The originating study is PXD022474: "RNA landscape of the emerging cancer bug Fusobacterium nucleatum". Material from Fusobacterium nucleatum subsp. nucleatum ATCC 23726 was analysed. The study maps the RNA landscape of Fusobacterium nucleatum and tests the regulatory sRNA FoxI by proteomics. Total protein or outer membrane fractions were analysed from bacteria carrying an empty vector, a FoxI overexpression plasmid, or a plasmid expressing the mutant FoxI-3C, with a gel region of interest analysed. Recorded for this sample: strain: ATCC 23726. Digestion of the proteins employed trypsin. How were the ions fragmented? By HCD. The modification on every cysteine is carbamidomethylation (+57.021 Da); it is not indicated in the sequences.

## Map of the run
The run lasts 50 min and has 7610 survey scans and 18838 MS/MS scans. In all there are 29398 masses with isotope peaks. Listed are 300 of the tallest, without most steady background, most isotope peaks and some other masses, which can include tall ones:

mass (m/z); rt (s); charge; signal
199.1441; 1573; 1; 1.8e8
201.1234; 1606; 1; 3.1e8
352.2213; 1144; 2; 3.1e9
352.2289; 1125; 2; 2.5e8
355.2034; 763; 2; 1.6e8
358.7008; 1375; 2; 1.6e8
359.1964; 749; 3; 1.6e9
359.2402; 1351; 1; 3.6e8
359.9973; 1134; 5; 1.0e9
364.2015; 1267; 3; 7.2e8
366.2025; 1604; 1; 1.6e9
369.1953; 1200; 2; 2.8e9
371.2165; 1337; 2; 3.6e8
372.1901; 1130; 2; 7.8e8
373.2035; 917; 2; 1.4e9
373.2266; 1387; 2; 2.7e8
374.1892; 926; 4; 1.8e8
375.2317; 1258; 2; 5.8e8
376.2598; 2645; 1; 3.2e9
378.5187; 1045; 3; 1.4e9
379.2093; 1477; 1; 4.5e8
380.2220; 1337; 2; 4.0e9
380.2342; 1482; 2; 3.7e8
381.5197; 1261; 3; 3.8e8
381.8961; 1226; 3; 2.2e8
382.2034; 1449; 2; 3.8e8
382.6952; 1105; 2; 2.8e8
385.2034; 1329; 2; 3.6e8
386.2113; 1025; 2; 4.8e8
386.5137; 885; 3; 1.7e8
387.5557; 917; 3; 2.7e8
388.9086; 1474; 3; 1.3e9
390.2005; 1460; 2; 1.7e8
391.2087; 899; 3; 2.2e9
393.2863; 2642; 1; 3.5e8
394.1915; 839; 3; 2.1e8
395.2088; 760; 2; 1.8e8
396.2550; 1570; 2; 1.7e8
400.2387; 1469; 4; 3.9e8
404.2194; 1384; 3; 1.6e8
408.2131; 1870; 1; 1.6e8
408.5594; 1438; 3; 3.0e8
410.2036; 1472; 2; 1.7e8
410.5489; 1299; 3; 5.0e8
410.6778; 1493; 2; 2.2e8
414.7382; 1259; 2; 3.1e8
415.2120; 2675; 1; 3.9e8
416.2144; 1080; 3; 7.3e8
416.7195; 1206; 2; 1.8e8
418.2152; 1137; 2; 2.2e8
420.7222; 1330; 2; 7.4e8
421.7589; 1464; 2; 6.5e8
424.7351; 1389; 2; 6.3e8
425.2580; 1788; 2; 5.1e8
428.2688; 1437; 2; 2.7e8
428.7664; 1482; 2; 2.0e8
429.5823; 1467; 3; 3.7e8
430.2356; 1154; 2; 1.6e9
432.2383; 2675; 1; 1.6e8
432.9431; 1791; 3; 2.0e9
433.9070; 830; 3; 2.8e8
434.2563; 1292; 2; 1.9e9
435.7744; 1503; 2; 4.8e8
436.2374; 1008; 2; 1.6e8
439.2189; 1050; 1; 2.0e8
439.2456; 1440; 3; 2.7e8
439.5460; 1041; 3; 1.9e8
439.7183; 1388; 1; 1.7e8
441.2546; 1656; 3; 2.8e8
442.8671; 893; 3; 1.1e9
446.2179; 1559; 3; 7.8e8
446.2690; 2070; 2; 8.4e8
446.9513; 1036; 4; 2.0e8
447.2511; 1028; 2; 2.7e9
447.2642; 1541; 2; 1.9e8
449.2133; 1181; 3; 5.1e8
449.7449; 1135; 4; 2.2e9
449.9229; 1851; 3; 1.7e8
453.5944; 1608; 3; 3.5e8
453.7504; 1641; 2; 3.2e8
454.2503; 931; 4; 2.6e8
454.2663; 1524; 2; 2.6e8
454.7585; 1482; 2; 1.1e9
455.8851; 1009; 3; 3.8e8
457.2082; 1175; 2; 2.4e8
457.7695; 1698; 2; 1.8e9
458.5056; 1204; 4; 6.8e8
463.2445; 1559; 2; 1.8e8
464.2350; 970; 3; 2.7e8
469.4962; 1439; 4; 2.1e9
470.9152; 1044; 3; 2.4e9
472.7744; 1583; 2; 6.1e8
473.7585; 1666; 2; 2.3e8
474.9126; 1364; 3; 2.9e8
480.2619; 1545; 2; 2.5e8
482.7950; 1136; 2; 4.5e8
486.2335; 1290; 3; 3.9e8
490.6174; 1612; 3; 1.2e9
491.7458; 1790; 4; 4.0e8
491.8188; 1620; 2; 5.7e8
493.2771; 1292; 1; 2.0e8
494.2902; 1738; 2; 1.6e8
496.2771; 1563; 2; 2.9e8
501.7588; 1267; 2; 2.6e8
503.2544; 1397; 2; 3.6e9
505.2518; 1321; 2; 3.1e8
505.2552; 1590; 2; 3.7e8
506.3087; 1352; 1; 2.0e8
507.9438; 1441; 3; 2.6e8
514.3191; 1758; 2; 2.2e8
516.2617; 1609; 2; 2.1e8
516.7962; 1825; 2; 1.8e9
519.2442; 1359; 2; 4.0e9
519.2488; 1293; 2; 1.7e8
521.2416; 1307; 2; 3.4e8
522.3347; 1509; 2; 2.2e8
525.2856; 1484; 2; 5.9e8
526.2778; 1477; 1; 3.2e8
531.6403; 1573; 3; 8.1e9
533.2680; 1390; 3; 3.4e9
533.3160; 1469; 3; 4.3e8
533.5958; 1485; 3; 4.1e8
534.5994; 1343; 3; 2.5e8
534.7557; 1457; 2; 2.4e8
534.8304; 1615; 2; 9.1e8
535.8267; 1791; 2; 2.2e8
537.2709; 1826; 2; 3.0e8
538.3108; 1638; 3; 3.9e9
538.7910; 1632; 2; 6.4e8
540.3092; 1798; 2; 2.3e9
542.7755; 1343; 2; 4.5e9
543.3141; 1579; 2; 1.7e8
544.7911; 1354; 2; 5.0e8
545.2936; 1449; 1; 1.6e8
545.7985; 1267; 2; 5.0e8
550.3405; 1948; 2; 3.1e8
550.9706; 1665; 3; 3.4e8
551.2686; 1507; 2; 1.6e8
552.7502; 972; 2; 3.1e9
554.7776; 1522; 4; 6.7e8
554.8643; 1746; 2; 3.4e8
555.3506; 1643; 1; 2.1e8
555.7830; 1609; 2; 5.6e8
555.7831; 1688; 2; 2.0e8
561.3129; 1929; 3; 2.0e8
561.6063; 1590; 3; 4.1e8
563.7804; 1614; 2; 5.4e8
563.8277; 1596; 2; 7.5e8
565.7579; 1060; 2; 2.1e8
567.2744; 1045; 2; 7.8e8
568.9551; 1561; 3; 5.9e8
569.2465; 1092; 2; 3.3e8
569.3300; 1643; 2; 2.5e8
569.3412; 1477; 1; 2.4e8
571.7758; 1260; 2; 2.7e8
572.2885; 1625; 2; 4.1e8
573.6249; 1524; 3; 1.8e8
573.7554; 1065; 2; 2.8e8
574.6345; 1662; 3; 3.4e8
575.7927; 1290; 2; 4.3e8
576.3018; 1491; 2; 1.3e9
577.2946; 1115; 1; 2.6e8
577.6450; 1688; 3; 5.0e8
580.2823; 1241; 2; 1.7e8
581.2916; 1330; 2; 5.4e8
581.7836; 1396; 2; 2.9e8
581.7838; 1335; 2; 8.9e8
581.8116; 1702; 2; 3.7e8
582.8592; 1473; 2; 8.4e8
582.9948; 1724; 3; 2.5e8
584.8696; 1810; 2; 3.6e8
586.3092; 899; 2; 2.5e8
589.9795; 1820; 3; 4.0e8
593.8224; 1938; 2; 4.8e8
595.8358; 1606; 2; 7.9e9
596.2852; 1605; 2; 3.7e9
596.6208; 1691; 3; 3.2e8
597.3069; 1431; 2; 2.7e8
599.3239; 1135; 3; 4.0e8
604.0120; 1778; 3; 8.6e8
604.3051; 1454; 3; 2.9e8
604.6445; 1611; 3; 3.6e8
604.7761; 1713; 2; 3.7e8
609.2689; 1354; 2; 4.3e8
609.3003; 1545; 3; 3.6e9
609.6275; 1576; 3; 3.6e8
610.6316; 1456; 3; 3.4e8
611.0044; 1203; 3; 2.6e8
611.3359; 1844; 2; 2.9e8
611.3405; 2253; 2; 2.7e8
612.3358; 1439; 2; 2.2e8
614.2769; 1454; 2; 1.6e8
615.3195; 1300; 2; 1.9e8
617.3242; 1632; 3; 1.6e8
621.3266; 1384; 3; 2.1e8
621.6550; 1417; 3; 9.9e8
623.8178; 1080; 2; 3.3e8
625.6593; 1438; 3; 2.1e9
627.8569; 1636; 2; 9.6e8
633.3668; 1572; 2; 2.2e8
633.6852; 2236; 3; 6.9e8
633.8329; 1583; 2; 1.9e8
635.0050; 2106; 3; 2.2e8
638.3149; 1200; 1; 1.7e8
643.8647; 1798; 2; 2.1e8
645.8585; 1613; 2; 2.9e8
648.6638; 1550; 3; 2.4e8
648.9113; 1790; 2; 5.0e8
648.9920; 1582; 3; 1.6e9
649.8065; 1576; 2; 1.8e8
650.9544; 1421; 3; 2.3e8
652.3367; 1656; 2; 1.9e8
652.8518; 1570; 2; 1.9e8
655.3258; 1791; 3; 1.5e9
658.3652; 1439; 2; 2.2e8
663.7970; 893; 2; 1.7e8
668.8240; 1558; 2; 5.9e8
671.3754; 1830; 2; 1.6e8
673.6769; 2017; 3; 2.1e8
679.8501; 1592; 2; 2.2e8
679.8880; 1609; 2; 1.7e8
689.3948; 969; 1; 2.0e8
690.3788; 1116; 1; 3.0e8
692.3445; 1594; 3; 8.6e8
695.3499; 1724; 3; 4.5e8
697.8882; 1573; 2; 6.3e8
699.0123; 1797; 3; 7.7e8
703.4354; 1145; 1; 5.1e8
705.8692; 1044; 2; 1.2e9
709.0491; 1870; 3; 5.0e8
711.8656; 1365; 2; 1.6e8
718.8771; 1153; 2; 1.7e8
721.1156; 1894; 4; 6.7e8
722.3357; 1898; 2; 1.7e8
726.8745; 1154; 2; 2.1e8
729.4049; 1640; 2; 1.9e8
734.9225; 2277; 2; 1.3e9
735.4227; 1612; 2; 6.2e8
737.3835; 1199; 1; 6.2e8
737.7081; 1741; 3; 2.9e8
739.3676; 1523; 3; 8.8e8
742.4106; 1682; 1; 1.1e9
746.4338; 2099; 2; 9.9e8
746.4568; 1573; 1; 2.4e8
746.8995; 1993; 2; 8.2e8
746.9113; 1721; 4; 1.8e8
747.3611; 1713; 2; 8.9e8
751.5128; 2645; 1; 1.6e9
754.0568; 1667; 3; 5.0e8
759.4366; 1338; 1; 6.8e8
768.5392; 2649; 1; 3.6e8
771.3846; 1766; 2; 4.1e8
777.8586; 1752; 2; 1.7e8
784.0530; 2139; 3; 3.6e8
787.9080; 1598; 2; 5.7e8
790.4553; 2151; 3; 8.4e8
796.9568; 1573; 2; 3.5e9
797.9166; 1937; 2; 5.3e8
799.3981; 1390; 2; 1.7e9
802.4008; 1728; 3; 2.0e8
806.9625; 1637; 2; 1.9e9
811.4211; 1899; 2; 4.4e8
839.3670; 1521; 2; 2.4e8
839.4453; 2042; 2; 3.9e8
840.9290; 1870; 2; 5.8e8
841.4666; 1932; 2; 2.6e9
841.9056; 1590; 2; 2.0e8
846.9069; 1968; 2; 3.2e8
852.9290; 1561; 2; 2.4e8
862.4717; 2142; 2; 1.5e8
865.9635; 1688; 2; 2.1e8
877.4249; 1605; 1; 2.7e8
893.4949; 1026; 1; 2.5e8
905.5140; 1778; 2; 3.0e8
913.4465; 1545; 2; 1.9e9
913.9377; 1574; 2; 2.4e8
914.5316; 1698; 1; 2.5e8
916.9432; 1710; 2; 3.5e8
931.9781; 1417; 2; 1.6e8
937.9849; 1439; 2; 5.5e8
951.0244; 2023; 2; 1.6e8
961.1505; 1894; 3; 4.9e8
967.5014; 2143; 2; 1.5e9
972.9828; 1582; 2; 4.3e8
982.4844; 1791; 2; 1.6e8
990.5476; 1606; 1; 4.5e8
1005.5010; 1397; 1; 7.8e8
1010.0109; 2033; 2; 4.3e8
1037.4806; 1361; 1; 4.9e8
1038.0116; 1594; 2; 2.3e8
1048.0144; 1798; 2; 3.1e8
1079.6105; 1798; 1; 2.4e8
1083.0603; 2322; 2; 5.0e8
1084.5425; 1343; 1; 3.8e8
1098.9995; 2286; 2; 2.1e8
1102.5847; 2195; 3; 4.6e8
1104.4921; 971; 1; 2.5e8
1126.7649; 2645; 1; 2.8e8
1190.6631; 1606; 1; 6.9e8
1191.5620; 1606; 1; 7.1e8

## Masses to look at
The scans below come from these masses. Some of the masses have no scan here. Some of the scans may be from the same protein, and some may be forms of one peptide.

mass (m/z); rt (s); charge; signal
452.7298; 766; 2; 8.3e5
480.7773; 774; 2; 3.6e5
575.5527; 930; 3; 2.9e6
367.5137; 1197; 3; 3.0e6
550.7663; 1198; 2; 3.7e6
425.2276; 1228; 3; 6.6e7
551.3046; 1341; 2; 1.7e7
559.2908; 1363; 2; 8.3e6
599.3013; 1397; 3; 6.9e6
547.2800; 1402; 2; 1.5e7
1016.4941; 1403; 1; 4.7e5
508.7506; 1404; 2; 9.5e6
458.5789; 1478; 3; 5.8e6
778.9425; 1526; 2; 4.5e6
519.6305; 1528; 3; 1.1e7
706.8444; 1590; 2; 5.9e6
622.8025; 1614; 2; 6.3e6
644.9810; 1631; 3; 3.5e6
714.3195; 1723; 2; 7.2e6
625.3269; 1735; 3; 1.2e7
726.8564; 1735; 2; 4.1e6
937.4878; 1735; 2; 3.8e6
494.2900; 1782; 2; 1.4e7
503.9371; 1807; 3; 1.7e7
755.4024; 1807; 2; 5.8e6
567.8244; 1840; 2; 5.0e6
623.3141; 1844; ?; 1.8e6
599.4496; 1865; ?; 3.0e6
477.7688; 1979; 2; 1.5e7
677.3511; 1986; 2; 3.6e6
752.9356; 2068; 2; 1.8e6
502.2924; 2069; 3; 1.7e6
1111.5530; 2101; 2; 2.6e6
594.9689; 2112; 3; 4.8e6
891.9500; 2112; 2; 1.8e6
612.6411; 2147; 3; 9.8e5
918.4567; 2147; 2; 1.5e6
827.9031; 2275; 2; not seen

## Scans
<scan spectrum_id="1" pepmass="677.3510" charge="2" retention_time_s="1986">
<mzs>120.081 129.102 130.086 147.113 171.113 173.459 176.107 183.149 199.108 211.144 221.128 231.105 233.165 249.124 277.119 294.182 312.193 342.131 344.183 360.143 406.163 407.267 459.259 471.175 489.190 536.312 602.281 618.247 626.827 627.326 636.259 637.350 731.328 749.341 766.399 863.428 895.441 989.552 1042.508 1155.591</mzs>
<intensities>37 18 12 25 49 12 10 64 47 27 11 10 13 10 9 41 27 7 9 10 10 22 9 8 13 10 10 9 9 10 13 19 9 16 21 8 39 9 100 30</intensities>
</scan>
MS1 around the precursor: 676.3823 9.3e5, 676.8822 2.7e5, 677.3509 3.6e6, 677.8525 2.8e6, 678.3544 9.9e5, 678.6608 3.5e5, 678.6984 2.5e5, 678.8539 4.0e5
Matched peaks: 1042.508 y8, 183.149 int PI-CO, 171.113 a2, 199.108 b2, 294.182 y2, 895.441 y7, 120.081 F immonium, 1155.591 y9, 312.193 b3, 211.144 int PI, 147.113 y1, 407.267 y3, 766.399 y6, 637.350 y5, 129.102 y1-H2O, 130.086 y1-NH3, 406.163 int FEE, 627.326 y10^2 isotope, 249.124 int FE-CO, 536.312 y4, 360.143 int EET, 626.827 y10^2, 277.119 int FE, 344.183 int TEL, 459.259 b4, 342.131 int EET-H2O
Possible peptides:
1. TPIFEETELFK, very high, 99%
From: Histidine--tRNA ligase (hisS, Q8RGJ5)

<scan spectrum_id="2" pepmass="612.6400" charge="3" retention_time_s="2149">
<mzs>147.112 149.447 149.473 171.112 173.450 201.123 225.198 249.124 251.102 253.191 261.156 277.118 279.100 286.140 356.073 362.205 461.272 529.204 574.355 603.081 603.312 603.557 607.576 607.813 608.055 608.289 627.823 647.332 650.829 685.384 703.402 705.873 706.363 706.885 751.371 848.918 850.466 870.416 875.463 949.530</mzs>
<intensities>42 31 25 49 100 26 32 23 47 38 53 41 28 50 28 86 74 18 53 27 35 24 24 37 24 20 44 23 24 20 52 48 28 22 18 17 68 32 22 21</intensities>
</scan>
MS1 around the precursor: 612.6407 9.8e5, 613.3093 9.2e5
Matched peaks: 362.205 y3, 461.272 y4, 850.466 y7, 261.156 y2, 574.355 y5, 703.402 y6, 286.140 b3, 171.112 b2, 147.112 y1, 949.530 y8, 685.384 y6-H2O
Possible peptides:
1. GLDYYSSTVFEIVTNK, very high, 99%
From: Histidine--tRNA ligase (hisS, Q8RGJ5)

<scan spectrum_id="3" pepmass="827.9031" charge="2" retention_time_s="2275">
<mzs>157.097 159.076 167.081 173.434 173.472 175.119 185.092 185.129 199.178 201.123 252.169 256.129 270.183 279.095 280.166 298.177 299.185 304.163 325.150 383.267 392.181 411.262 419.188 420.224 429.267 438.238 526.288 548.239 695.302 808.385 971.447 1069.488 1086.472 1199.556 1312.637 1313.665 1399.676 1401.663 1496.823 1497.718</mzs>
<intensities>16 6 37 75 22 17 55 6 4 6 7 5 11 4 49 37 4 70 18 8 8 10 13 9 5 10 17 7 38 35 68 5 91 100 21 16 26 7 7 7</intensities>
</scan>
Matched peaks: 1199.556 y9, 1086.472 y8, 304.163 y2, 971.447 y7, 185.092 int PS, 280.166 int PSI-H2O, 695.302 y5, 298.177 int PSI, 167.081 int PS-H2O, 808.385 y6, 1399.676 y11, 1312.637 y10, 325.150 b4-H2O, 175.119 y1, 526.288 int PSIID, 157.097 int PS-CO, 419.188 y3, 438.238 b5-H2O, 411.262 int PSII, 392.181 int IDY, 159.076 b2, 201.123 int SI, 256.129 b3, 279.095 int DY
Possible peptides:
1. SAPSIIDYLFEDER, very high, 99%
From: Histidine--tRNA ligase (hisS, Q8RGJ5)

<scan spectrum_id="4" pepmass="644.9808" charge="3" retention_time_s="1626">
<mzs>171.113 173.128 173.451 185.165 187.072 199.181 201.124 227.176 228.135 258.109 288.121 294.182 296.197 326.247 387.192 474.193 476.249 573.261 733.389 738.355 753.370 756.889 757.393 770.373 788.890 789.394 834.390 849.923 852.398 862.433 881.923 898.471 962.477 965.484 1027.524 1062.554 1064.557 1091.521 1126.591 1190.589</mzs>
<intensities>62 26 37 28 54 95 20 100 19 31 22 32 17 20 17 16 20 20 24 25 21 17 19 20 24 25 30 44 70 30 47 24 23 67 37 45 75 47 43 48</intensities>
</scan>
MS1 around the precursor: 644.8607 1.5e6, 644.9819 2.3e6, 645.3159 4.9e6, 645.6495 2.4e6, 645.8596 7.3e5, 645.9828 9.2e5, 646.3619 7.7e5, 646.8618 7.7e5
Matched peaks: 171.113 b2, 1190.589 y9, 881.923 y15^2, 1091.521 y8, 849.923 y15-CH4SO^2, 1126.591 y9-CH4SO, 1027.524 y8-CH4SO, 294.182 y2, 258.109 int GEA, 834.390 y6, 789.394 y13^2 isotope, 898.471 y7-CH4SO, 788.890 y13^2, 962.477 y7, 288.121 int ATD, 753.370 y12^2, 757.393 y13-CH4SO^2 isotope, 228.135 b3, 756.889 y13-CH4SO^2, 387.192 int EKE
Possible peptides:
1. GIGEATDVVEKEM[+15.9949]YTFK, very high, 99%
From: Histidine--tRNA ligase (hisS, Q8RGJ5)
Further peaks fit a co-eluting peptide: ILVINCGSSSLK (2+, m/z 645.86): 227.176 b2, 326.247 b3, 738.355 y7, 852.398 y8, 965.484 y9, 1064.557 y10

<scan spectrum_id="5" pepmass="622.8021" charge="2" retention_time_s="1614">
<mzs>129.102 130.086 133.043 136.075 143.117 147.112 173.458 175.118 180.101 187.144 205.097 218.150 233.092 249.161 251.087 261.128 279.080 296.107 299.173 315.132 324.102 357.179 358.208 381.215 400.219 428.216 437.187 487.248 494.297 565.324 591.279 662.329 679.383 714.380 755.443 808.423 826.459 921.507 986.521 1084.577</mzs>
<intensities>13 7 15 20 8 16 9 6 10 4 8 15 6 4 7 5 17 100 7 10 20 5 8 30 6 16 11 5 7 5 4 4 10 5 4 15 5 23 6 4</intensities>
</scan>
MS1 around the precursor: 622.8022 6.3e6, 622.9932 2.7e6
Matched peaks: 296.107 a2, 381.215 y3, 921.507 y8, 136.075 Y immonium, 324.102 b2, 428.216 int LENA, 147.112 y1, 133.043 a1, 808.423 y7, 218.150 y2, 129.102 y1-H2O, 437.187 b3, 315.132 int ENA, 679.383 y6, 130.086 y1-NH3, 299.173 int NAI, 494.297 y4, 565.324 y5, 357.179 int LEN, 1084.577 y9
Possible peptides:
1. CYLENAIYAK, very high, 99%
From: Histidine--tRNA ligase (hisS, Q8RGJ5)

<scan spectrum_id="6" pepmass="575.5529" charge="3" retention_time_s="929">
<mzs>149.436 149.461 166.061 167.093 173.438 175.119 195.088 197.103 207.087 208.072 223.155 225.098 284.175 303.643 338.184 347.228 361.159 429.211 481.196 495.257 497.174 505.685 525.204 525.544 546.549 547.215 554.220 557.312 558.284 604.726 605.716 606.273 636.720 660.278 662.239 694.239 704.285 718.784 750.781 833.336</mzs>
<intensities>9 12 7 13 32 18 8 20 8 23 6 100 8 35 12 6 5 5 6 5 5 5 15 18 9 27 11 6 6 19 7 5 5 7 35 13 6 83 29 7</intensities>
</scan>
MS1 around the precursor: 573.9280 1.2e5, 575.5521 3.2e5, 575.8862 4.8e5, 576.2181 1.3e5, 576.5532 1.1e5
Matched peaks: 225.098 b2, 718.784 y11-CH4SO^2, 303.643 y4^2, 662.239 y10-CH4SO^2, 750.781 y11^2, 197.103 a2, 604.726 y9-CH4SO^2, 175.119 y1, 694.239 y10^2, 338.184 b3, 554.220 parent-CH4SO^3, 207.087 b2-H2O, 833.336 y6-NH3, 704.285 y5-NH3, 606.273 y4, 361.159 y5^2, 505.685 y7^2, 636.720 y9^2, 497.174 y7-NH3^2
Possible peptides:
1. SHLDDM[+15.9949]CEDCRDR, very high, 99%
From: Histidine--tRNA ligase (hisS, Q8RGJ5)

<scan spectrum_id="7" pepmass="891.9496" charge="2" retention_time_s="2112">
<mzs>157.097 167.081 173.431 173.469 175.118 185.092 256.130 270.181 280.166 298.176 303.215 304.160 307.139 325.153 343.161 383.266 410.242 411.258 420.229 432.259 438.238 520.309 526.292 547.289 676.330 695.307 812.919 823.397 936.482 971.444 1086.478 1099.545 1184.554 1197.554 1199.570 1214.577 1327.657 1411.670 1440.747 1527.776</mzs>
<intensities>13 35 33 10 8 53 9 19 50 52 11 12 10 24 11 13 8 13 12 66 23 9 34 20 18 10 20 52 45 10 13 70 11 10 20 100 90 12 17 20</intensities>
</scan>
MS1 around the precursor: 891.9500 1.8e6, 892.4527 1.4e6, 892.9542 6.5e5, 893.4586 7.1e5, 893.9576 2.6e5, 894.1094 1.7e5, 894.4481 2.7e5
Compared with scan 3, this peptide measures about 128.09 Da heavier. Recurring here: scan 3's b3. Shifted by that mass: that scan's y1 to 303.215 (y2 here), y2 to 432.259 (y3 here), y3 to 547.289 (y4 here), y5 to 823.397 (y6 here), y6 to 936.482 (y7 here).
Matched peaks: 1214.577 y9, 1327.657 y10, 1099.545 y8, 432.259 y3, 185.092 int PS, 823.397 y6, 298.176 int PSI, 280.166 int PSI-H2O, 936.482 y7, 167.081 int PS-H2O, 526.292 int PSIID, 325.153 b4-H2O, 438.238 b5-H2O, 812.919 y13^2, 1527.776 y12, 547.289 y4, 676.330 y5, 1440.747 y11, 157.097 int PS-CO, 303.215 y2, 343.161 b4, 1197.554 y9-NH3, 256.130 b3
Possible peptides:
1. SAPSIIDYLFEDERK, very high, 99%
From: Histidine--tRNA ligase (hisS, Q8RGJ5)

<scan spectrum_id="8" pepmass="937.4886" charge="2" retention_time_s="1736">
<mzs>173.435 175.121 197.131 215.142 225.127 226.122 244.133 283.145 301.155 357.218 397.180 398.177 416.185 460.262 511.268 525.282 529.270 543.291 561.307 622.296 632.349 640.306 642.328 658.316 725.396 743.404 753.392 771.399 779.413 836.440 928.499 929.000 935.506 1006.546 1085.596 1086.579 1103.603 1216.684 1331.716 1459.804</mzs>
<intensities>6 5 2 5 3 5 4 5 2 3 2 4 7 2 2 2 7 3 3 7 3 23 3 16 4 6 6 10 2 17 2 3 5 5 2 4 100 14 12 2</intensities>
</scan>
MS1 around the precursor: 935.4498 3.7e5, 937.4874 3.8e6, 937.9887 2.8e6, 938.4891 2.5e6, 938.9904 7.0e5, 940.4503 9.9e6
Matched peaks: 1103.603 y11, 640.306 b6-H2O, 836.440 y8, 658.316 b6, 1216.684 y12, 1331.716 y13, 771.399 b7, 416.185 int GDKD, 753.392 b7-H2O, 743.404 a7, 1006.546 y10, 935.506 y9, 175.121 y1, 215.142 a2, 244.133 int DK, 1086.579 y11-NH3, 225.127 b2-H2O, 632.349 y6, 929.000 parent-H2O^2 isotope, 543.291 y5-H2O, 357.218 int KDI, 561.307 y5, 1085.596 y11-H2O, 397.180 b4-H2O, 928.499 parent-H2O^2, 301.155 int GDK, 460.262 y4, 779.413 y7, 511.268 b10-NH3^2, 1459.804 y14
Possible peptides:
1. ELGDKDIPAVGFATGVER, very high, 99%
From: Histidine--tRNA ligase (hisS, Q8RGJ5)

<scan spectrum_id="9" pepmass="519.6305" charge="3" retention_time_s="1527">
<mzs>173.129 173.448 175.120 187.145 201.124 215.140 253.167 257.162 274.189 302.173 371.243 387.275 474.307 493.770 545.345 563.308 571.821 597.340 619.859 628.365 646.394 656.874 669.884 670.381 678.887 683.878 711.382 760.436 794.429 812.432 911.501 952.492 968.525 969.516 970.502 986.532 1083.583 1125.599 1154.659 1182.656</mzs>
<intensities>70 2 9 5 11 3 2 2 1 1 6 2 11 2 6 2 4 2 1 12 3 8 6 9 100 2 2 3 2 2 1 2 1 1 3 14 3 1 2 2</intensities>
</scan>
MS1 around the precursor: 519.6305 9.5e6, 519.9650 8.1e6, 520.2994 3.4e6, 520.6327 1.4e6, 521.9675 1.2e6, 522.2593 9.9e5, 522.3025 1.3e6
Matched peaks: 678.887 y12^2, 173.129 a2, 986.532 y9, 628.365 y11^2, 474.307 y4, 201.124 b2, 670.381 y12-H2O^2 isotope, 175.120 y1, 669.884 y12-H2O^2, 545.345 y5, 371.243 int TLR, 187.145 int IT-CO, 571.821 y10^2, 760.436 y7, 646.394 y6, 1083.583 b10, 215.140 int IT, 257.162 y2-NH3, 563.308 y10-NH3^2, 493.770 y9^2, 387.275 y3, 1125.599 y10-NH3, 968.525 y9-H2O, 274.189 y2, 911.501 b8, 302.173 b3
Possible peptides:
1. SITLRPENTASLVR, very high, 99%
From: Histidine--tRNA ligase (hisS, Q8RGJ5)

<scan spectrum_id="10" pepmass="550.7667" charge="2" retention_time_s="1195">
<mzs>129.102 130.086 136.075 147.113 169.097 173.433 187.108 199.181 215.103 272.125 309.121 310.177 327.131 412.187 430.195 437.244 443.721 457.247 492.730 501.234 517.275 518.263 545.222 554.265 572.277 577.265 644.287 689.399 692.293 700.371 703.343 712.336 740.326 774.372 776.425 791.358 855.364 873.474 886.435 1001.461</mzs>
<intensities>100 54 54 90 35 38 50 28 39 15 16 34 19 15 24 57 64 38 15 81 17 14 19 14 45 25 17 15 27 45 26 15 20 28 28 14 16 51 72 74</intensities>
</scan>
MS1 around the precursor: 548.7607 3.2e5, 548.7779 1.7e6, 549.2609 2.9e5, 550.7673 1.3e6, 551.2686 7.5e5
Matched peaks: 129.102 y1-H2O, 147.113 y1, 501.234 y8^2, 1001.461 y8, 886.435 y7, 443.721 y7^2, 130.086 y1-NH3, 136.075 Y immonium, 187.108 a2, 572.277 y4, 700.371 y5, 215.103 b2, 457.247 y3, 310.177 y2, 430.195 int DGEK, 644.287 b6, 272.125 b3, 554.265 y4-H2O, 791.358 b7
Possible peptides:
1. VDGEKDFYK, very high, 99%
From: Histidine--tRNA ligase (hisS, Q8RGJ5)

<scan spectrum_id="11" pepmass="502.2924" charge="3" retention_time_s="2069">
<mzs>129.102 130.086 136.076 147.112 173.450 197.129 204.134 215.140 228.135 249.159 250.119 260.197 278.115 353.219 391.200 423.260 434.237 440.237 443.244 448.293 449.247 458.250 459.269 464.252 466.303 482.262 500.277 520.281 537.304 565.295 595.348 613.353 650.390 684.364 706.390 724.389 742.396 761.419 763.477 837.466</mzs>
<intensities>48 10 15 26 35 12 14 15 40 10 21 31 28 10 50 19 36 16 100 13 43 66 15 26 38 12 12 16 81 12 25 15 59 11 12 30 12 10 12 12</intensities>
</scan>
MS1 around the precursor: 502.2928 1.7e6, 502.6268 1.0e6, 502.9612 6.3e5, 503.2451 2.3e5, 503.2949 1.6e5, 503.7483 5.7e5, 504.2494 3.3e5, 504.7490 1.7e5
Matched peaks: 537.304 y4, 650.390 y5, 391.200 int INY, 129.102 y1-H2O, 466.303 b4-H2O, 260.197 y2, 724.389 b6-H2O, 147.112 y1, 595.348 b5-H2O, 423.260 y3, 520.281 y4-NH3, 215.140 a2, 613.353 b5, 136.076 Y immonium, 742.396 b6, 763.477 y6, 837.466 b7-H2O, 130.086 y1-NH3, 353.219 b3-H2O
Possible peptides:
1. EIKIEEIINYIK, very high, 99%
From: Histidine--tRNA ligase (hisS, Q8RGJ5)

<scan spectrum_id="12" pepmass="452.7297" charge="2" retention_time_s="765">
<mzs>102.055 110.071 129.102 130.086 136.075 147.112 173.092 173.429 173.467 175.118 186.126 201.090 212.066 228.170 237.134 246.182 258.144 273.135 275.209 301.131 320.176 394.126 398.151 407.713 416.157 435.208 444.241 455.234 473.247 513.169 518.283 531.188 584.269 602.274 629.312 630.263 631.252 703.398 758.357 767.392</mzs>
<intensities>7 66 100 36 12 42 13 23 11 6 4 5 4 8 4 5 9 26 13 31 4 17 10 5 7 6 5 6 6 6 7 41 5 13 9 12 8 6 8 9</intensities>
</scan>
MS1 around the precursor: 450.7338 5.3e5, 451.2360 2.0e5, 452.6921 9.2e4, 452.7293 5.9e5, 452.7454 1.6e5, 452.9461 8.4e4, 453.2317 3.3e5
Matched peaks: 129.102 y1-H2O, 110.071 H immonium, 147.112 y1, 531.188 b4, 130.086 y1-NH3, 301.131 b2, 273.135 a2, 394.126 int YDD, 275.209 y2, 630.263 b5, 136.075 Y immonium, 398.151 b3-H2O, 767.392 y6, 758.357 b6, 228.170 int VK, 416.157 b3, 513.169 b4-H2O
Possible peptides:
1. HYDDVKK, very high, 99%
From: Histidine--tRNA ligase (hisS, Q8RGJ5)

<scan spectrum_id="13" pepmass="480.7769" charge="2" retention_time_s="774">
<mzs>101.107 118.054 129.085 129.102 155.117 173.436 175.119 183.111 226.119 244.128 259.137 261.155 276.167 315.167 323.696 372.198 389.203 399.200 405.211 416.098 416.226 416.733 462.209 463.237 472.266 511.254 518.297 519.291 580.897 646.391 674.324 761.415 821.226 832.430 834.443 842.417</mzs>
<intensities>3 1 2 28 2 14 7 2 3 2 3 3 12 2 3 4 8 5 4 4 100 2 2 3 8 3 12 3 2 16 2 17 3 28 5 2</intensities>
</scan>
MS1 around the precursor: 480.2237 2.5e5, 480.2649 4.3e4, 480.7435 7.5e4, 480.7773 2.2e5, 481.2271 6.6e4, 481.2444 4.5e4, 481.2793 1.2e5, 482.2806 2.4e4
Matched peaks: 761.415 y6, 646.391 y5, 276.167 y2, 518.297 y4, 472.266 parent-NH3^2, 175.119 y1, 405.211 y3, 259.137 y2-NH3, 101.107 a1, 323.696 y5^2, 416.733 y7^2, 315.167 b3, 183.111 b2-NH3
Possible peptides:
1. KADKLETR, very high, 99%
From: Histidine--tRNA ligase (hisS, Q8RGJ5)

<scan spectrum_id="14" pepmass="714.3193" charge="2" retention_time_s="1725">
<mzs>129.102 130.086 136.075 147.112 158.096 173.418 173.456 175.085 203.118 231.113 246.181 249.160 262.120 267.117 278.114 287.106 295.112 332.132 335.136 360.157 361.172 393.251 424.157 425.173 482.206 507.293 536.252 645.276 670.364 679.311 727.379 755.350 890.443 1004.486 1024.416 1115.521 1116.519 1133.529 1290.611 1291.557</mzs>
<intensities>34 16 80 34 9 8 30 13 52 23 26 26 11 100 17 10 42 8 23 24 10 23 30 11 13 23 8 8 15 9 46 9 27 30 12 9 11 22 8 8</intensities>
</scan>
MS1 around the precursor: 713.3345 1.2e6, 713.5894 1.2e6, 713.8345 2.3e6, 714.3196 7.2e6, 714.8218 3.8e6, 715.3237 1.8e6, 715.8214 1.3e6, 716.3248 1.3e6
Matched peaks: 267.117 a2, 136.075 Y immonium, 727.379 y6, 295.112 b2, 147.112 y1, 129.102 y1-H2O, 424.157 b3, 1004.486 y8, 890.443 y7, 246.181 y2, 360.157 b3-CH4SO, 507.293 y4, 231.113 b2-CH4SO, 335.136 int NYG, 393.251 y3, 1133.529 y9, 278.114 int NY, 130.086 y1-NH3, 670.364 y5, 482.206 int GYNF, 1116.519 y9-H2O isotope, 262.120 int NF, 1115.521 y9-H2O
Possible peptides:
1. M[+15.9949]FENYGYNFVK, very high, 99%
From: Histidine--tRNA ligase (hisS, Q8RGJ5)

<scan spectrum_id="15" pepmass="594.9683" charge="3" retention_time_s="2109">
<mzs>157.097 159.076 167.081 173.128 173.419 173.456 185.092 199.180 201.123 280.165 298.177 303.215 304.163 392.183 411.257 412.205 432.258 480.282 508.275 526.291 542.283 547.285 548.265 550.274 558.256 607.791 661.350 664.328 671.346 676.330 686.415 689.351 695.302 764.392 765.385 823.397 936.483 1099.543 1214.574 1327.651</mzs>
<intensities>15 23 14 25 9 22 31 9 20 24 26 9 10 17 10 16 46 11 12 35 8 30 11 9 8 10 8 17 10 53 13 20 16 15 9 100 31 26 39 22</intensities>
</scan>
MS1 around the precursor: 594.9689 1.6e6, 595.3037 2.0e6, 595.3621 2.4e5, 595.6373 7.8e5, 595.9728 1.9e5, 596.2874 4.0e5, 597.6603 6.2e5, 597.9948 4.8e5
The same neutral mass as scan 7, at another charge and at about the same time. Shared peaks include scan 7's y3, y4, y5, y6, y7, y8, y9 and y10.
Matched peaks: 823.397 y6, 676.330 y5, 432.258 y3, 1214.574 y9, 526.291 int PSIID, 936.483 y7, 185.092 int PS, 547.285 y4, 298.177 int PSI, 1099.543 y8, 173.128 int SI-CO, 280.165 int PSI-H2O, 159.076 b2, 1327.651 y10, 689.351 int PSIIDY, 201.123 int SI, 664.328 y10^2, 392.183 int IDY, 412.205 y6^2, 157.097 int PS-CO, 764.392 y12^2, 167.081 int PS-H2O, 607.791 y9^2, 303.215 y2, 550.274 y8^2, 542.283 y13^3
Possible peptides:
1. SAPSIIDYLFEDERK, very high, 99%
From: Histidine--tRNA ligase (hisS, Q8RGJ5)

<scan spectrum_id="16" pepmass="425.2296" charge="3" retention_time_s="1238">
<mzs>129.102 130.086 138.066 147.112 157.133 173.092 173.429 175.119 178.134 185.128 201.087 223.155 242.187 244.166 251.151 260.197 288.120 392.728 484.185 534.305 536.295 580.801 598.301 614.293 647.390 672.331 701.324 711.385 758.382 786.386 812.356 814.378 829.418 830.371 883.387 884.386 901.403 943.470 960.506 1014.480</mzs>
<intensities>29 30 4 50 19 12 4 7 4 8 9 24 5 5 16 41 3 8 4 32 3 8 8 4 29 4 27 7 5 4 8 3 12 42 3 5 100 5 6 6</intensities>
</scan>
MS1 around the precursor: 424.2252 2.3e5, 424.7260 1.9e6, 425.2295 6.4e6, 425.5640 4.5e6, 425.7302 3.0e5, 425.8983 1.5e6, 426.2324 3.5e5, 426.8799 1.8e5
Matched peaks: 147.112 y1, 260.197 y2, 130.086 y1-NH3, 129.102 y1-H2O, 157.133 a2, 580.801 y10^2, 185.128 b2, 1014.480 b9, 960.506 y8, 242.187 y2-H2O, 943.470 y8-NH3, 288.120 int AES
Possible peptides:
1. IAESLRDNDIK, very high, 99%
From: Histidine--tRNA ligase (hisS, Q8RGJ5)

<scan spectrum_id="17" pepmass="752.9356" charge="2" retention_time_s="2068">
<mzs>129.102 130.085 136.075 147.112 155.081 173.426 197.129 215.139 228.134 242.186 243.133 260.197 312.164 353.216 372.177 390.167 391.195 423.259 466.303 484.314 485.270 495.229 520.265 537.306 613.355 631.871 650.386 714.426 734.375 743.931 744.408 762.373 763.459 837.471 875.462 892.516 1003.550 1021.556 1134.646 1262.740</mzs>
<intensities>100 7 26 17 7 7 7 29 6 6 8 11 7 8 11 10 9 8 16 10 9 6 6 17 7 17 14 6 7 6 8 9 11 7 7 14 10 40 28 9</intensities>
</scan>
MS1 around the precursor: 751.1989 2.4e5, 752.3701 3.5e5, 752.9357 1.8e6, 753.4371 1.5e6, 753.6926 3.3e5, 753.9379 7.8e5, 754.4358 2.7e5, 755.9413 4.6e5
The same neutral mass as scan 11, in a different charge state and at about the same time. The peaks in common include that scan's b5, y1, y2, y3, y4, y5 and y6.
Matched peaks: 129.102 y1-H2O, 1021.556 y8, 215.139 a2, 1134.646 y9, 136.075 Y immonium, 631.871 y10^2, 537.306 y4, 147.112 y1, 466.303 b4-H2O, 892.516 y7, 650.386 y5, 763.459 y6, 260.197 y2, 372.177 int IEE, 484.314 b4, 1003.550 y8-H2O, 1262.740 y10, 391.195 int INY, 423.259 y3, 243.133 b2, 744.408 parent-NH3^2, 353.216 b3-H2O, 613.355 b5, 130.085 y1-NH3, 837.471 b7-H2O, 242.186 y2-H2O, 743.931 parent-H2O^2, 228.134 int IN
Possible peptides:
1. EIKIEEIINYIK, very high, 99%
From: Histidine--tRNA ligase (hisS, Q8RGJ5)

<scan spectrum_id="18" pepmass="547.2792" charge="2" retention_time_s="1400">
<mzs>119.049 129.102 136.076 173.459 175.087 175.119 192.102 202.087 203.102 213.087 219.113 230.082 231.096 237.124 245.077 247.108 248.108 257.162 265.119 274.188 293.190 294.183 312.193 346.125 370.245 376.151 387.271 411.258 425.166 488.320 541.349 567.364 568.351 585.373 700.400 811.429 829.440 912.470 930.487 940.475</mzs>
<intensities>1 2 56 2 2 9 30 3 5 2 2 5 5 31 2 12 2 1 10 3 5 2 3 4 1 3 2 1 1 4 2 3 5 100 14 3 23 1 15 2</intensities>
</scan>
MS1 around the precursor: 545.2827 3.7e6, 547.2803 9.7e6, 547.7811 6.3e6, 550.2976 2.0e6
Matched peaks: 585.373 y5, 136.076 Y immonium, 237.124 a2, 829.440 y7, 930.487 y8, 700.400 y6, 247.108 b2-H2O, 265.119 b2, 175.119 y1, 293.190 y5^2, 568.351 y5-NH3, 203.102 int TE-CO, 231.096 int TE, 346.125 int TED, 488.320 y4, 567.364 y5-H2O, 811.429 y7-H2O, 274.188 y2, 312.193 int PTL, 376.151 b3-H2O, 294.183 int PTL-H2O, 213.087 int DP, 387.271 y3, 245.077 int ED, 411.258 int PTLV, 370.245 y3-NH3, 257.162 y2-NH3
Possible peptides:
1. YTEDPTLVR, very high, 99%
From: Histidine--tRNA ligase (hisS, Q8RGJ5)

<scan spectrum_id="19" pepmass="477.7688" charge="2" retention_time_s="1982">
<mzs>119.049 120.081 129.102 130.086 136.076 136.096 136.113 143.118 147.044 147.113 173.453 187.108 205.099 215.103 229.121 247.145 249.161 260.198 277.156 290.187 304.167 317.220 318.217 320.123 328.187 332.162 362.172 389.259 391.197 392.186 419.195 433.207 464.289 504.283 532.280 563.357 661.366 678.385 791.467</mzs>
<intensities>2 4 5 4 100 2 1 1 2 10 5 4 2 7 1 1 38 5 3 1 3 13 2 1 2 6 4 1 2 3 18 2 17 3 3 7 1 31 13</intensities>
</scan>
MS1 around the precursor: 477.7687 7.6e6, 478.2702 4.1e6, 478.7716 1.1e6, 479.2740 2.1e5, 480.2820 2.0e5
Matched peaks: 136.076 Y immonium, 249.161 a2, 678.385 y6, 419.195 int DVFG, 464.289 y4, 317.220 y3, 791.467 y7, 147.113 y1, 563.357 y5, 215.103 int DV, 260.198 y2, 129.102 y1-H2O, 120.081 F immonium, 362.172 int DVF, 187.108 int DV-CO, 130.086 y1-NH3, 392.186 b3, 304.167 int VFG, 277.156 b2, 328.187 int LDV, 205.099 int FG, 247.145 int VF, 229.121 int LD
Possible peptides:
1. YLDVFGIK, very high, 99%
From: a variant or close relative of Histidine--tRNA ligase (hisS, Q8RGJ5)

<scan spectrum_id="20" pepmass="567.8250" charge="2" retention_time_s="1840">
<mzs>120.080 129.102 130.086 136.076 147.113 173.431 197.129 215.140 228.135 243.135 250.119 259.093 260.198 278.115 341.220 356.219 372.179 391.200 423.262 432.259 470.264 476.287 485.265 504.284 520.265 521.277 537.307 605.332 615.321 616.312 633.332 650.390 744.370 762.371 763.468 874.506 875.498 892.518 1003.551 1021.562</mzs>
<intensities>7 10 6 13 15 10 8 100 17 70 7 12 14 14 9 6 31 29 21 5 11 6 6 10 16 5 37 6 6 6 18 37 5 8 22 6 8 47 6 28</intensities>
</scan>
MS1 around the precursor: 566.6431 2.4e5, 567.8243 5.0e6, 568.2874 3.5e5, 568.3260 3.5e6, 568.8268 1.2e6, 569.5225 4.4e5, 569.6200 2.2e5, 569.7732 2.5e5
Compared with scan 11, the neutral mass is about 370.22 Da lighter. Shared peaks include scan 11's y1, y2, y3, y4, y5 and y6. Shifted by that mass: scan 11's b5 to 243.135 (b2 here), b6 to 372.179 (b3 here).
Matched peaks: 215.140 a2, 243.135 b2, 892.518 y7, 650.390 y5, 537.307 y4, 372.179 b3, 391.200 int INY, 1021.562 y8, 763.468 y6, 423.262 y3, 228.135 int IN, 147.113 y1, 278.115 int NY, 260.198 y2, 136.076 Y immonium, 259.093 int EE, 470.264 int EIIN, 504.284 int IINY, 129.102 y1-H2O, 341.220 int IIN, 875.498 y7-NH3, 250.119 int NY-CO, 1003.551 y8-H2O, 874.506 y7-H2O, 356.219 int EII, 130.086 y1-NH3, 485.265 b4
Possible peptides:
1. IEEIINYIK, very high, 99%
From: Histidine--tRNA ligase (hisS, Q8RGJ5)

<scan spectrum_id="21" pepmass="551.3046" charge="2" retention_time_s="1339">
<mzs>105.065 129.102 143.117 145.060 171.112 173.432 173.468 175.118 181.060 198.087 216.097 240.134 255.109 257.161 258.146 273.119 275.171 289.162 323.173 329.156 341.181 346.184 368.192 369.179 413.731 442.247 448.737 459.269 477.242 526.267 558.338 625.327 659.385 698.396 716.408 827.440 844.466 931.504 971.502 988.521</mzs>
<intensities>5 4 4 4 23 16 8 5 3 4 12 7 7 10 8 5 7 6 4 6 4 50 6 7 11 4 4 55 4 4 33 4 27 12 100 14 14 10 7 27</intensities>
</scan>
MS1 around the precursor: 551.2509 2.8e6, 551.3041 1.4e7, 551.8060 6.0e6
Matched peaks: 716.408 y8, 459.269 y5, 346.184 y4, 558.338 y6, 988.521 y11, 659.385 y7, 171.112 b2, 827.440 y9-NH3, 844.466 y9, 216.097 int SQ, 698.396 y8-H2O, 413.731 y9-H2O^2, 931.504 y10, 258.146 b3, 971.502 y11-NH3, 369.179 b4-NH3, 240.134 b3-H2O, 255.109 int GSQ-H2O, 289.162 y3, 329.156 y4-NH3, 368.192 b4-H2O, 273.119 int GSQ, 175.118 y1, 198.087 int SQ-H2O, 145.060 int GS, 625.327 b7-H2O, 526.267 b6-H2O, 442.247 y5-NH3, 143.117 a2
Possible peptides:
1. LGSQGTVLGGGR, very high, 99%
From: Histidine--tRNA ligase (hisS, Q8RGJ5)

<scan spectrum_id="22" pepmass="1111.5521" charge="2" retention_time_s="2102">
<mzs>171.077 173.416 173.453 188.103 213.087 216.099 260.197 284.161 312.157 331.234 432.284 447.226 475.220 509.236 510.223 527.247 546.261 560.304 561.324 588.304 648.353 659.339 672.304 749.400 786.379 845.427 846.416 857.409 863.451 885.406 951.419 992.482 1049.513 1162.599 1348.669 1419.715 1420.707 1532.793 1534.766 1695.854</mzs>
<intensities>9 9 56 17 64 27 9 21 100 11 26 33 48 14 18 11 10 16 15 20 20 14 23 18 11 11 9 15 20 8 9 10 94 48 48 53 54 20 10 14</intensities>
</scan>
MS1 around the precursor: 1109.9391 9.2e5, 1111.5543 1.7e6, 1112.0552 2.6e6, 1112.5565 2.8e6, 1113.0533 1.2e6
Matched peaks: 312.157 int PDV, 1049.513 y10, 213.087 int PD, 1420.707 y13 isotope, 1419.715 y13, 475.220 int PDVY, 1348.669 y12, 1162.599 y11, 216.099 b2, 432.284 y4, 672.304 b6-H2O, 648.353 y6, 588.304 int PDVYI, 1532.793 y14, 863.451 y8, 510.223 b5-NH3, 749.400 y7, 188.103 a2, 561.324 y5, 857.409 b8-NH3, 509.236 b5-H2O, 659.339 int PDVYIA, 1695.854 y15, 786.379 b7-NH3, 845.427 y8-H2O, 331.234 y3, 527.247 b5, 992.482 y9, 846.416 y8-NH3, 260.197 y2
Possible peptides:
1. NTPDVYIAWLGENTSETALK, very high, 99%
From: Histidine--tRNA ligase (hisS, Q8RGJ5)

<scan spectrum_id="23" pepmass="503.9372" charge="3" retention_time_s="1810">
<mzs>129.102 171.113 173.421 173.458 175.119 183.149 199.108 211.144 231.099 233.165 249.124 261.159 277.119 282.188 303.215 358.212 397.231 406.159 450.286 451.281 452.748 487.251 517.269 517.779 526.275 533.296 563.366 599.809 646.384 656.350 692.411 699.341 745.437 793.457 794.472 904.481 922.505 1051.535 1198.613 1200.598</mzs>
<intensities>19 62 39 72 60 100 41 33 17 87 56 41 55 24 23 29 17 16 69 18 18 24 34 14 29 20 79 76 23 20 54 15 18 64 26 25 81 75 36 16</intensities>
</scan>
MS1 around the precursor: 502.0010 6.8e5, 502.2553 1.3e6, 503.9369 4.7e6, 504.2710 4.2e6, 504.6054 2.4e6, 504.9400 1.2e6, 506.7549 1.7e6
Compared with scan 1, the neutral mass is about 156.10 Da heavier. Recurring here: scan 1's b2. Moved by the same mass: that scan's y1 to 303.215 (y2 here), y2 to 450.286 (y3 here), y3 to 563.366 (y4 here), y4 to 692.411 (y5 here), y5 to 793.457 (y6 here).
Matched peaks: 183.149 int PI-CO, 233.165 int IF-CO, 922.505 y7, 563.366 y4, 599.809 y9^2, 1051.535 y8, 450.286 y3, 793.457 y6, 171.113 a2, 175.119 y1, 249.124 int FE-CO, 277.119 int FE, 692.411 y5, 199.108 b2, 261.159 int IF, 1198.613 y9, 517.269 y8-H2O^2, 211.144 int PI, 358.212 int PIF, 526.275 y8^2, 904.481 y7-H2O, 282.188 y4^2, 303.215 y2, 656.350 y10^2, 452.748 y7-H2O^2, 397.231 y6^2, 231.099 int ET, 406.159 int FEE, 699.341 b6-H2O
Possible peptides:
1. TPIFEETELFKR, very high, 99%
From: Histidine--tRNA ligase (hisS, Q8RGJ5)

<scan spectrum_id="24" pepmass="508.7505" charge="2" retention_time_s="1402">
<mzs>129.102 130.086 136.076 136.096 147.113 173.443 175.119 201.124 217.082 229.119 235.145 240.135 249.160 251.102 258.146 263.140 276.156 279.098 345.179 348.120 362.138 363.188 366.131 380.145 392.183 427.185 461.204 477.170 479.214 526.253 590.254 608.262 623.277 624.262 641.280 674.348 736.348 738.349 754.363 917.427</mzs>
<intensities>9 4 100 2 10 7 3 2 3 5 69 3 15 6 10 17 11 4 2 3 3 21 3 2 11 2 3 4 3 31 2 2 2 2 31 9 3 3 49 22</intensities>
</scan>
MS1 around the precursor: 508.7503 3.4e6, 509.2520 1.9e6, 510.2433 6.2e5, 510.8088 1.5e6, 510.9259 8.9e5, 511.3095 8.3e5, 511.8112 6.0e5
Matched peaks: 136.076 Y immonium, 235.145 a2, 754.363 y6, 641.280 y5, 526.253 y4, 917.427 y7, 363.188 y3, 263.140 b2, 392.183 int YID, 276.156 y2, 258.146 y2-H2O, 147.113 y1, 129.102 y1-H2O, 251.102 int YS, 229.119 int ID, 130.086 y1-NH3, 279.098 int DY, 348.120 int DYS-H2O, 362.138 int YSE-H2O, 736.348 y6-H2O, 479.214 int IDYS, 366.131 int DYS, 217.082 int SE, 345.179 y3-H2O, 380.145 int YSE, 201.124 int ID-CO
Possible peptides:
1. VYIDYSEK, very high, 99%
From: Histidine--tRNA ligase (hisS, Q8RGJ5)

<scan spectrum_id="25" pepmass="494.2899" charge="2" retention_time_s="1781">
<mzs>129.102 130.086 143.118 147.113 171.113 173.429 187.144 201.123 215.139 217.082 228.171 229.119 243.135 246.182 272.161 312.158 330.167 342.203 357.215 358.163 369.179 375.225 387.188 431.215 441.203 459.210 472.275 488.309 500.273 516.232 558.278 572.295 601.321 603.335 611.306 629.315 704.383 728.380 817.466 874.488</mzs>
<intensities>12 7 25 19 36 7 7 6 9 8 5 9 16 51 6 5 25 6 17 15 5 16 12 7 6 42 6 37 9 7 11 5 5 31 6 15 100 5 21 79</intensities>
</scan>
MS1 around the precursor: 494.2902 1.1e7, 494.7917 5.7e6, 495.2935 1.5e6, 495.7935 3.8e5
Matched peaks: 704.383 y6, 874.488 y8, 246.182 y2, 459.210 int TDLE, 488.309 y4, 171.113 b2, 603.335 y5, 143.118 a2, 330.167 int ITD, 817.466 y7, 147.113 y1, 357.215 y3-H2O, 375.225 y3, 243.135 int LE, 358.163 int DLE, 129.102 y1-H2O, 387.188 int GITD, 500.273 b5, 229.119 int DL, 215.139 int IT, 217.082 int TD, 130.086 y1-NH3, 187.144 int IT-CO, 472.275 a5, 272.161 int GIT, 201.123 int DL-CO, 342.203 int LEV, 228.171 y2-H2O, 312.158 int ITD-H2O
Possible peptides:
1. LGITDLEVK, very high, 99%
From: Histidine--tRNA ligase (hisS, Q8RGJ5)

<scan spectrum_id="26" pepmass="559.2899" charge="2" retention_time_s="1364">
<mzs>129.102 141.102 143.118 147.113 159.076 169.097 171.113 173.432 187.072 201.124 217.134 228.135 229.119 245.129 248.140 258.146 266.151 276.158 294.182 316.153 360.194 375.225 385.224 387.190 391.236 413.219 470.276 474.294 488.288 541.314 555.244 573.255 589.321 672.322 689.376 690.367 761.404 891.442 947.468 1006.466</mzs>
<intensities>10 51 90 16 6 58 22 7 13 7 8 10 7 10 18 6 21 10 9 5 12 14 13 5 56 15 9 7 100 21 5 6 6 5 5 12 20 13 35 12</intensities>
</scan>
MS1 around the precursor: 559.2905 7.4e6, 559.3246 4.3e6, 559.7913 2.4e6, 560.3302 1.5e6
Against scan 4, this peptide measures about 815.36 Da lighter. Shared peaks include scan 4's b2 and b3. Shifted by that mass: that scan's y8 to 276.158 (y2 here), y9 to 375.225 (y3 here).
Matched peaks: 143.118 a2, 947.468 y9, 171.113 b2, 761.404 y7, 147.113 y1, 375.225 y3, 690.367 y6, 276.158 y2, 129.102 y1-H2O, 228.135 b3, 474.294 y4, 589.321 y5, 258.146 y2-H2O, 316.153 int TDV, 387.190 int ATDV
Possible peptides:
1. GIGEATDVVEK, very high, 99%
From: Histidine--tRNA ligase (hisS, Q8RGJ5)

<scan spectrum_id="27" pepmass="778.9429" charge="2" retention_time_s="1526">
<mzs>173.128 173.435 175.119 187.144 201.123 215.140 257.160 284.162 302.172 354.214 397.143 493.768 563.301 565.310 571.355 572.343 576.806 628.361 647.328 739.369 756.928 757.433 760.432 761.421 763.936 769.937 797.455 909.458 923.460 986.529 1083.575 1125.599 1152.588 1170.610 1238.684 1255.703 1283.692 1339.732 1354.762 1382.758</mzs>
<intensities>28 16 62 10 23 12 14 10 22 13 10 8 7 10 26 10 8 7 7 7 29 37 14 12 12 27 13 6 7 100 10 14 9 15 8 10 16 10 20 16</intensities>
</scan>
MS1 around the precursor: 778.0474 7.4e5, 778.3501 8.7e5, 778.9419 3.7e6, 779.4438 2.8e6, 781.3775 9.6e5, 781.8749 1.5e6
Same neutral mass as scan 9, at another charge and at about the same time. Shared peaks include that scan's b2, b3, b10, y1, y7, y9, y9^2 and y11^2.
Matched peaks: 986.529 y9, 175.119 y1, 173.128 a2, 769.937 parent-H2O^2, 571.355 b5, 201.123 b2, 302.172 b3, 1354.762 a13, 1283.692 b12, 1382.758 b13, 1170.610 b11, 760.432 y7, 1125.599 y10-NH3, 257.160 y2-NH3, 797.455 b7, 215.140 int IT, 1339.732 y12-NH3, 1255.703 y11, 1083.575 b10, 284.162 b3-H2O, 187.144 int IT-CO, 1152.588 b11-H2O, 576.806 b11-H2O^2, 1238.684 y11-NH3, 493.768 y9^2, 563.301 y10-NH3^2, 628.361 y11^2
Possible peptides:
1. SITLRPENTASLVR, very high, 99%
From: Histidine--tRNA ligase (hisS, Q8RGJ5)

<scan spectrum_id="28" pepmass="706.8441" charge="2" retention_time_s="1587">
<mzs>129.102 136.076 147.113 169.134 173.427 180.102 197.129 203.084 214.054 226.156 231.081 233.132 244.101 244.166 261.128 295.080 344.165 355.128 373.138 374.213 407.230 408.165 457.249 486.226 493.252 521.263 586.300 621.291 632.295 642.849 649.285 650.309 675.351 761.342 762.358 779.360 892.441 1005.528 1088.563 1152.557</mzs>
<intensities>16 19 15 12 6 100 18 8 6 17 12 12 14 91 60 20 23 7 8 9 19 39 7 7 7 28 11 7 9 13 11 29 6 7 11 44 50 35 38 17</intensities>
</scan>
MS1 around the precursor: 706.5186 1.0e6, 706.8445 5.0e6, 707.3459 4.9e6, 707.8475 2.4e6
Matched peaks: 244.166 y2, 261.128 b2, 892.441 y7, 779.360 y6, 408.165 b3, 1088.563 y9-CH4SO, 1005.528 y8, 650.309 y5, 344.165 b3-CH4SO, 295.080 int M[+15.9949]M[+15.9949], 136.076 Y immonium, 407.230 y3, 197.129 b2-CH4SO, 226.156 y2-H2O, 1152.557 y9, 129.102 y1-H2O, 147.113 y1, 233.132 a2, 374.213 int M[+15.9949]LL, 373.138 int EEN, 457.249 b4-CH4SO, 355.128 int EEN-H2O, 761.342 y6-H2O
Possible peptides:
1. IM[+15.9949]M[+15.9949]LLEENYPK, very high, 99%
From: Histidine--tRNA ligase (hisS, Q8RGJ5)

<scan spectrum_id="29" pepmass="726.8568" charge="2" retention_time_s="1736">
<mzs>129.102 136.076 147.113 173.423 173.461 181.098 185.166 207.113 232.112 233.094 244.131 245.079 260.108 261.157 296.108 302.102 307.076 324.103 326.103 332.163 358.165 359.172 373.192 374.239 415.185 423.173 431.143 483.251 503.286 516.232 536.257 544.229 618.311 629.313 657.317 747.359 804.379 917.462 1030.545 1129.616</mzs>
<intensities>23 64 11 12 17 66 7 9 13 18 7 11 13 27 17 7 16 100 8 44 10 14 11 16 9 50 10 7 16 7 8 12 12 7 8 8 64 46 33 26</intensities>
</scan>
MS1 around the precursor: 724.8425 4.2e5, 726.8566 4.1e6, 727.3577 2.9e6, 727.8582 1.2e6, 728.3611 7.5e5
Matched peaks: 324.103 b2, 136.076 Y immonium, 804.379 y7, 423.173 b3, 917.462 y8, 1030.545 y9, 261.157 y2, 1129.616 y10, 129.102 y1-H2O, 296.108 a2, 503.286 y4, 374.239 y3, 232.112 int CV-CO, 260.108 int CV, 618.311 y5, 373.192 int CVI, 147.113 y1, 245.079 int ED, 431.143 int GEDE, 358.165 int DEL, 415.185 int LGED, 536.257 b4, 747.359 y6, 244.131 y2-NH3, 302.102 int GED
Possible peptides:
1. YCVILGEDELNK, very high, 99%
From: a variant or close relative of Histidine--tRNA ligase (hisS, Q8RGJ5)

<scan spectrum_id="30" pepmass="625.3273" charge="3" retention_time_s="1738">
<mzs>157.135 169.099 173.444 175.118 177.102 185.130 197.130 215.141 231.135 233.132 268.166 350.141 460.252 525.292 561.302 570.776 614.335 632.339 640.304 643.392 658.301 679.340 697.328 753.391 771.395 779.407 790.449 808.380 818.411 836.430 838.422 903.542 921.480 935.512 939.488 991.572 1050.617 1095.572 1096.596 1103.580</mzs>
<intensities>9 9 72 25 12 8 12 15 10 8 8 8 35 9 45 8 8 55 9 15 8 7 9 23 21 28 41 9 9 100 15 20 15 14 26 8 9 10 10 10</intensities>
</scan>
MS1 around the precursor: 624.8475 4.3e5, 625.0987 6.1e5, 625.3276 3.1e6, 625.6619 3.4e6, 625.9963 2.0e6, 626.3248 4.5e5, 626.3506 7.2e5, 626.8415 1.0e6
Same neutral mass as scan 8, in a different charge state and at about the same time. The peaks in common include that scan's y1, y4, y5, y6, y7, y8, y9 and y11.
Matched peaks: 836.430 y8, 632.339 y6, 561.302 y5, 460.252 y4, 779.407 y7, 939.488 b9, 175.118 y1, 753.391 b7-H2O, 771.395 b7, 921.480 b9-H2O, 215.141 a2, 935.512 y9, 1103.580 y11, 1095.572 b11, 169.099 int PA, 640.304 b6-H2O, 818.411 y8-H2O, 614.335 y6-H2O, 658.301 b6, 268.166 int PAV
Possible peptides:
1. ELGDKDIPAVGFATGVER, very high, 99%
From: Histidine--tRNA ligase (hisS, Q8RGJ5)

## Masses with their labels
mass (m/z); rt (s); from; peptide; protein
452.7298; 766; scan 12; HYDDVKK; hisS
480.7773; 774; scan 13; KADKLETR; hisS
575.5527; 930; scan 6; SHLDDM[+15.9949]CEDCRDR; hisS
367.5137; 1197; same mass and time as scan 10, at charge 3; VDGEKDFYK; hisS
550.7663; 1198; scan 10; VDGEKDFYK; hisS
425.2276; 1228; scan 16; IAESLRDNDIK; hisS
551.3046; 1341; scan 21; LGSQGTVLGGGR; hisS
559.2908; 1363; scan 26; GIGEATDVVEK; hisS
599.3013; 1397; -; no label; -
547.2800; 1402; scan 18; YTEDPTLVR; hisS
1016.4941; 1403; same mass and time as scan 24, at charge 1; VYIDYSEK; hisS
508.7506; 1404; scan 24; VYIDYSEK; hisS
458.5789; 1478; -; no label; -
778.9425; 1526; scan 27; SITLRPENTASLVR; hisS
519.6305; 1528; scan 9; SITLRPENTASLVR; hisS
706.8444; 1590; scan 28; IM[+15.9949]M[+15.9949]LLEENYPK; hisS
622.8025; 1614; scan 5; CYLENAIYAK; hisS
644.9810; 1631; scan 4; GIGEATDVVEKEM[+15.9949]YTFK; hisS
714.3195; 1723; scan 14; M[+15.9949]FENYGYNFVK; hisS
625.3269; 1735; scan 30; ELGDKDIPAVGFATGVER; hisS
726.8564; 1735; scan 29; YCVILGEDELNK; a variant or close relative of hisS
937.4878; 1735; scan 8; ELGDKDIPAVGFATGVER; hisS
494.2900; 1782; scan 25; LGITDLEVK; hisS
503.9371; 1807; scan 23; TPIFEETELFKR; hisS
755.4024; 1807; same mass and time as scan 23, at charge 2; TPIFEETELFKR; hisS
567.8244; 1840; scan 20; IEEIINYIK; hisS
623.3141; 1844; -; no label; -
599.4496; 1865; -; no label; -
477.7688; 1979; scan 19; YLDVFGIK; a variant or close relative of hisS
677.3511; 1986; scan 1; TPIFEETELFK; hisS
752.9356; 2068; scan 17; EIKIEEIINYIK; hisS
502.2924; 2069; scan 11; EIKIEEIINYIK; hisS
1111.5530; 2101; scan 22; NTPDVYIAWLGENTSETALK; hisS
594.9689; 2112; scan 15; SAPSIIDYLFEDERK; hisS
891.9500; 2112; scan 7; SAPSIIDYLFEDERK; hisS
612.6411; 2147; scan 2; GLDYYSSTVFEIVTNK; hisS
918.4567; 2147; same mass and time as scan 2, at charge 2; GLDYYSSTVFEIVTNK; hisS
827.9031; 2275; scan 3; SAPSIIDYLFEDER; hisS

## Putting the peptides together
- Scans 1, 2, 3, 4, 5, 6, 7, 8, 9, 10, 11, 12, 13, 14, 15, 16, 17, 18, 19, 20, 21, 22, 23, 24, 25, 26, 27, 28, 29 and 30: 26 peptides of Histidine--tRNA ligase (hisS, Q8RGJ5) or of its close relatives.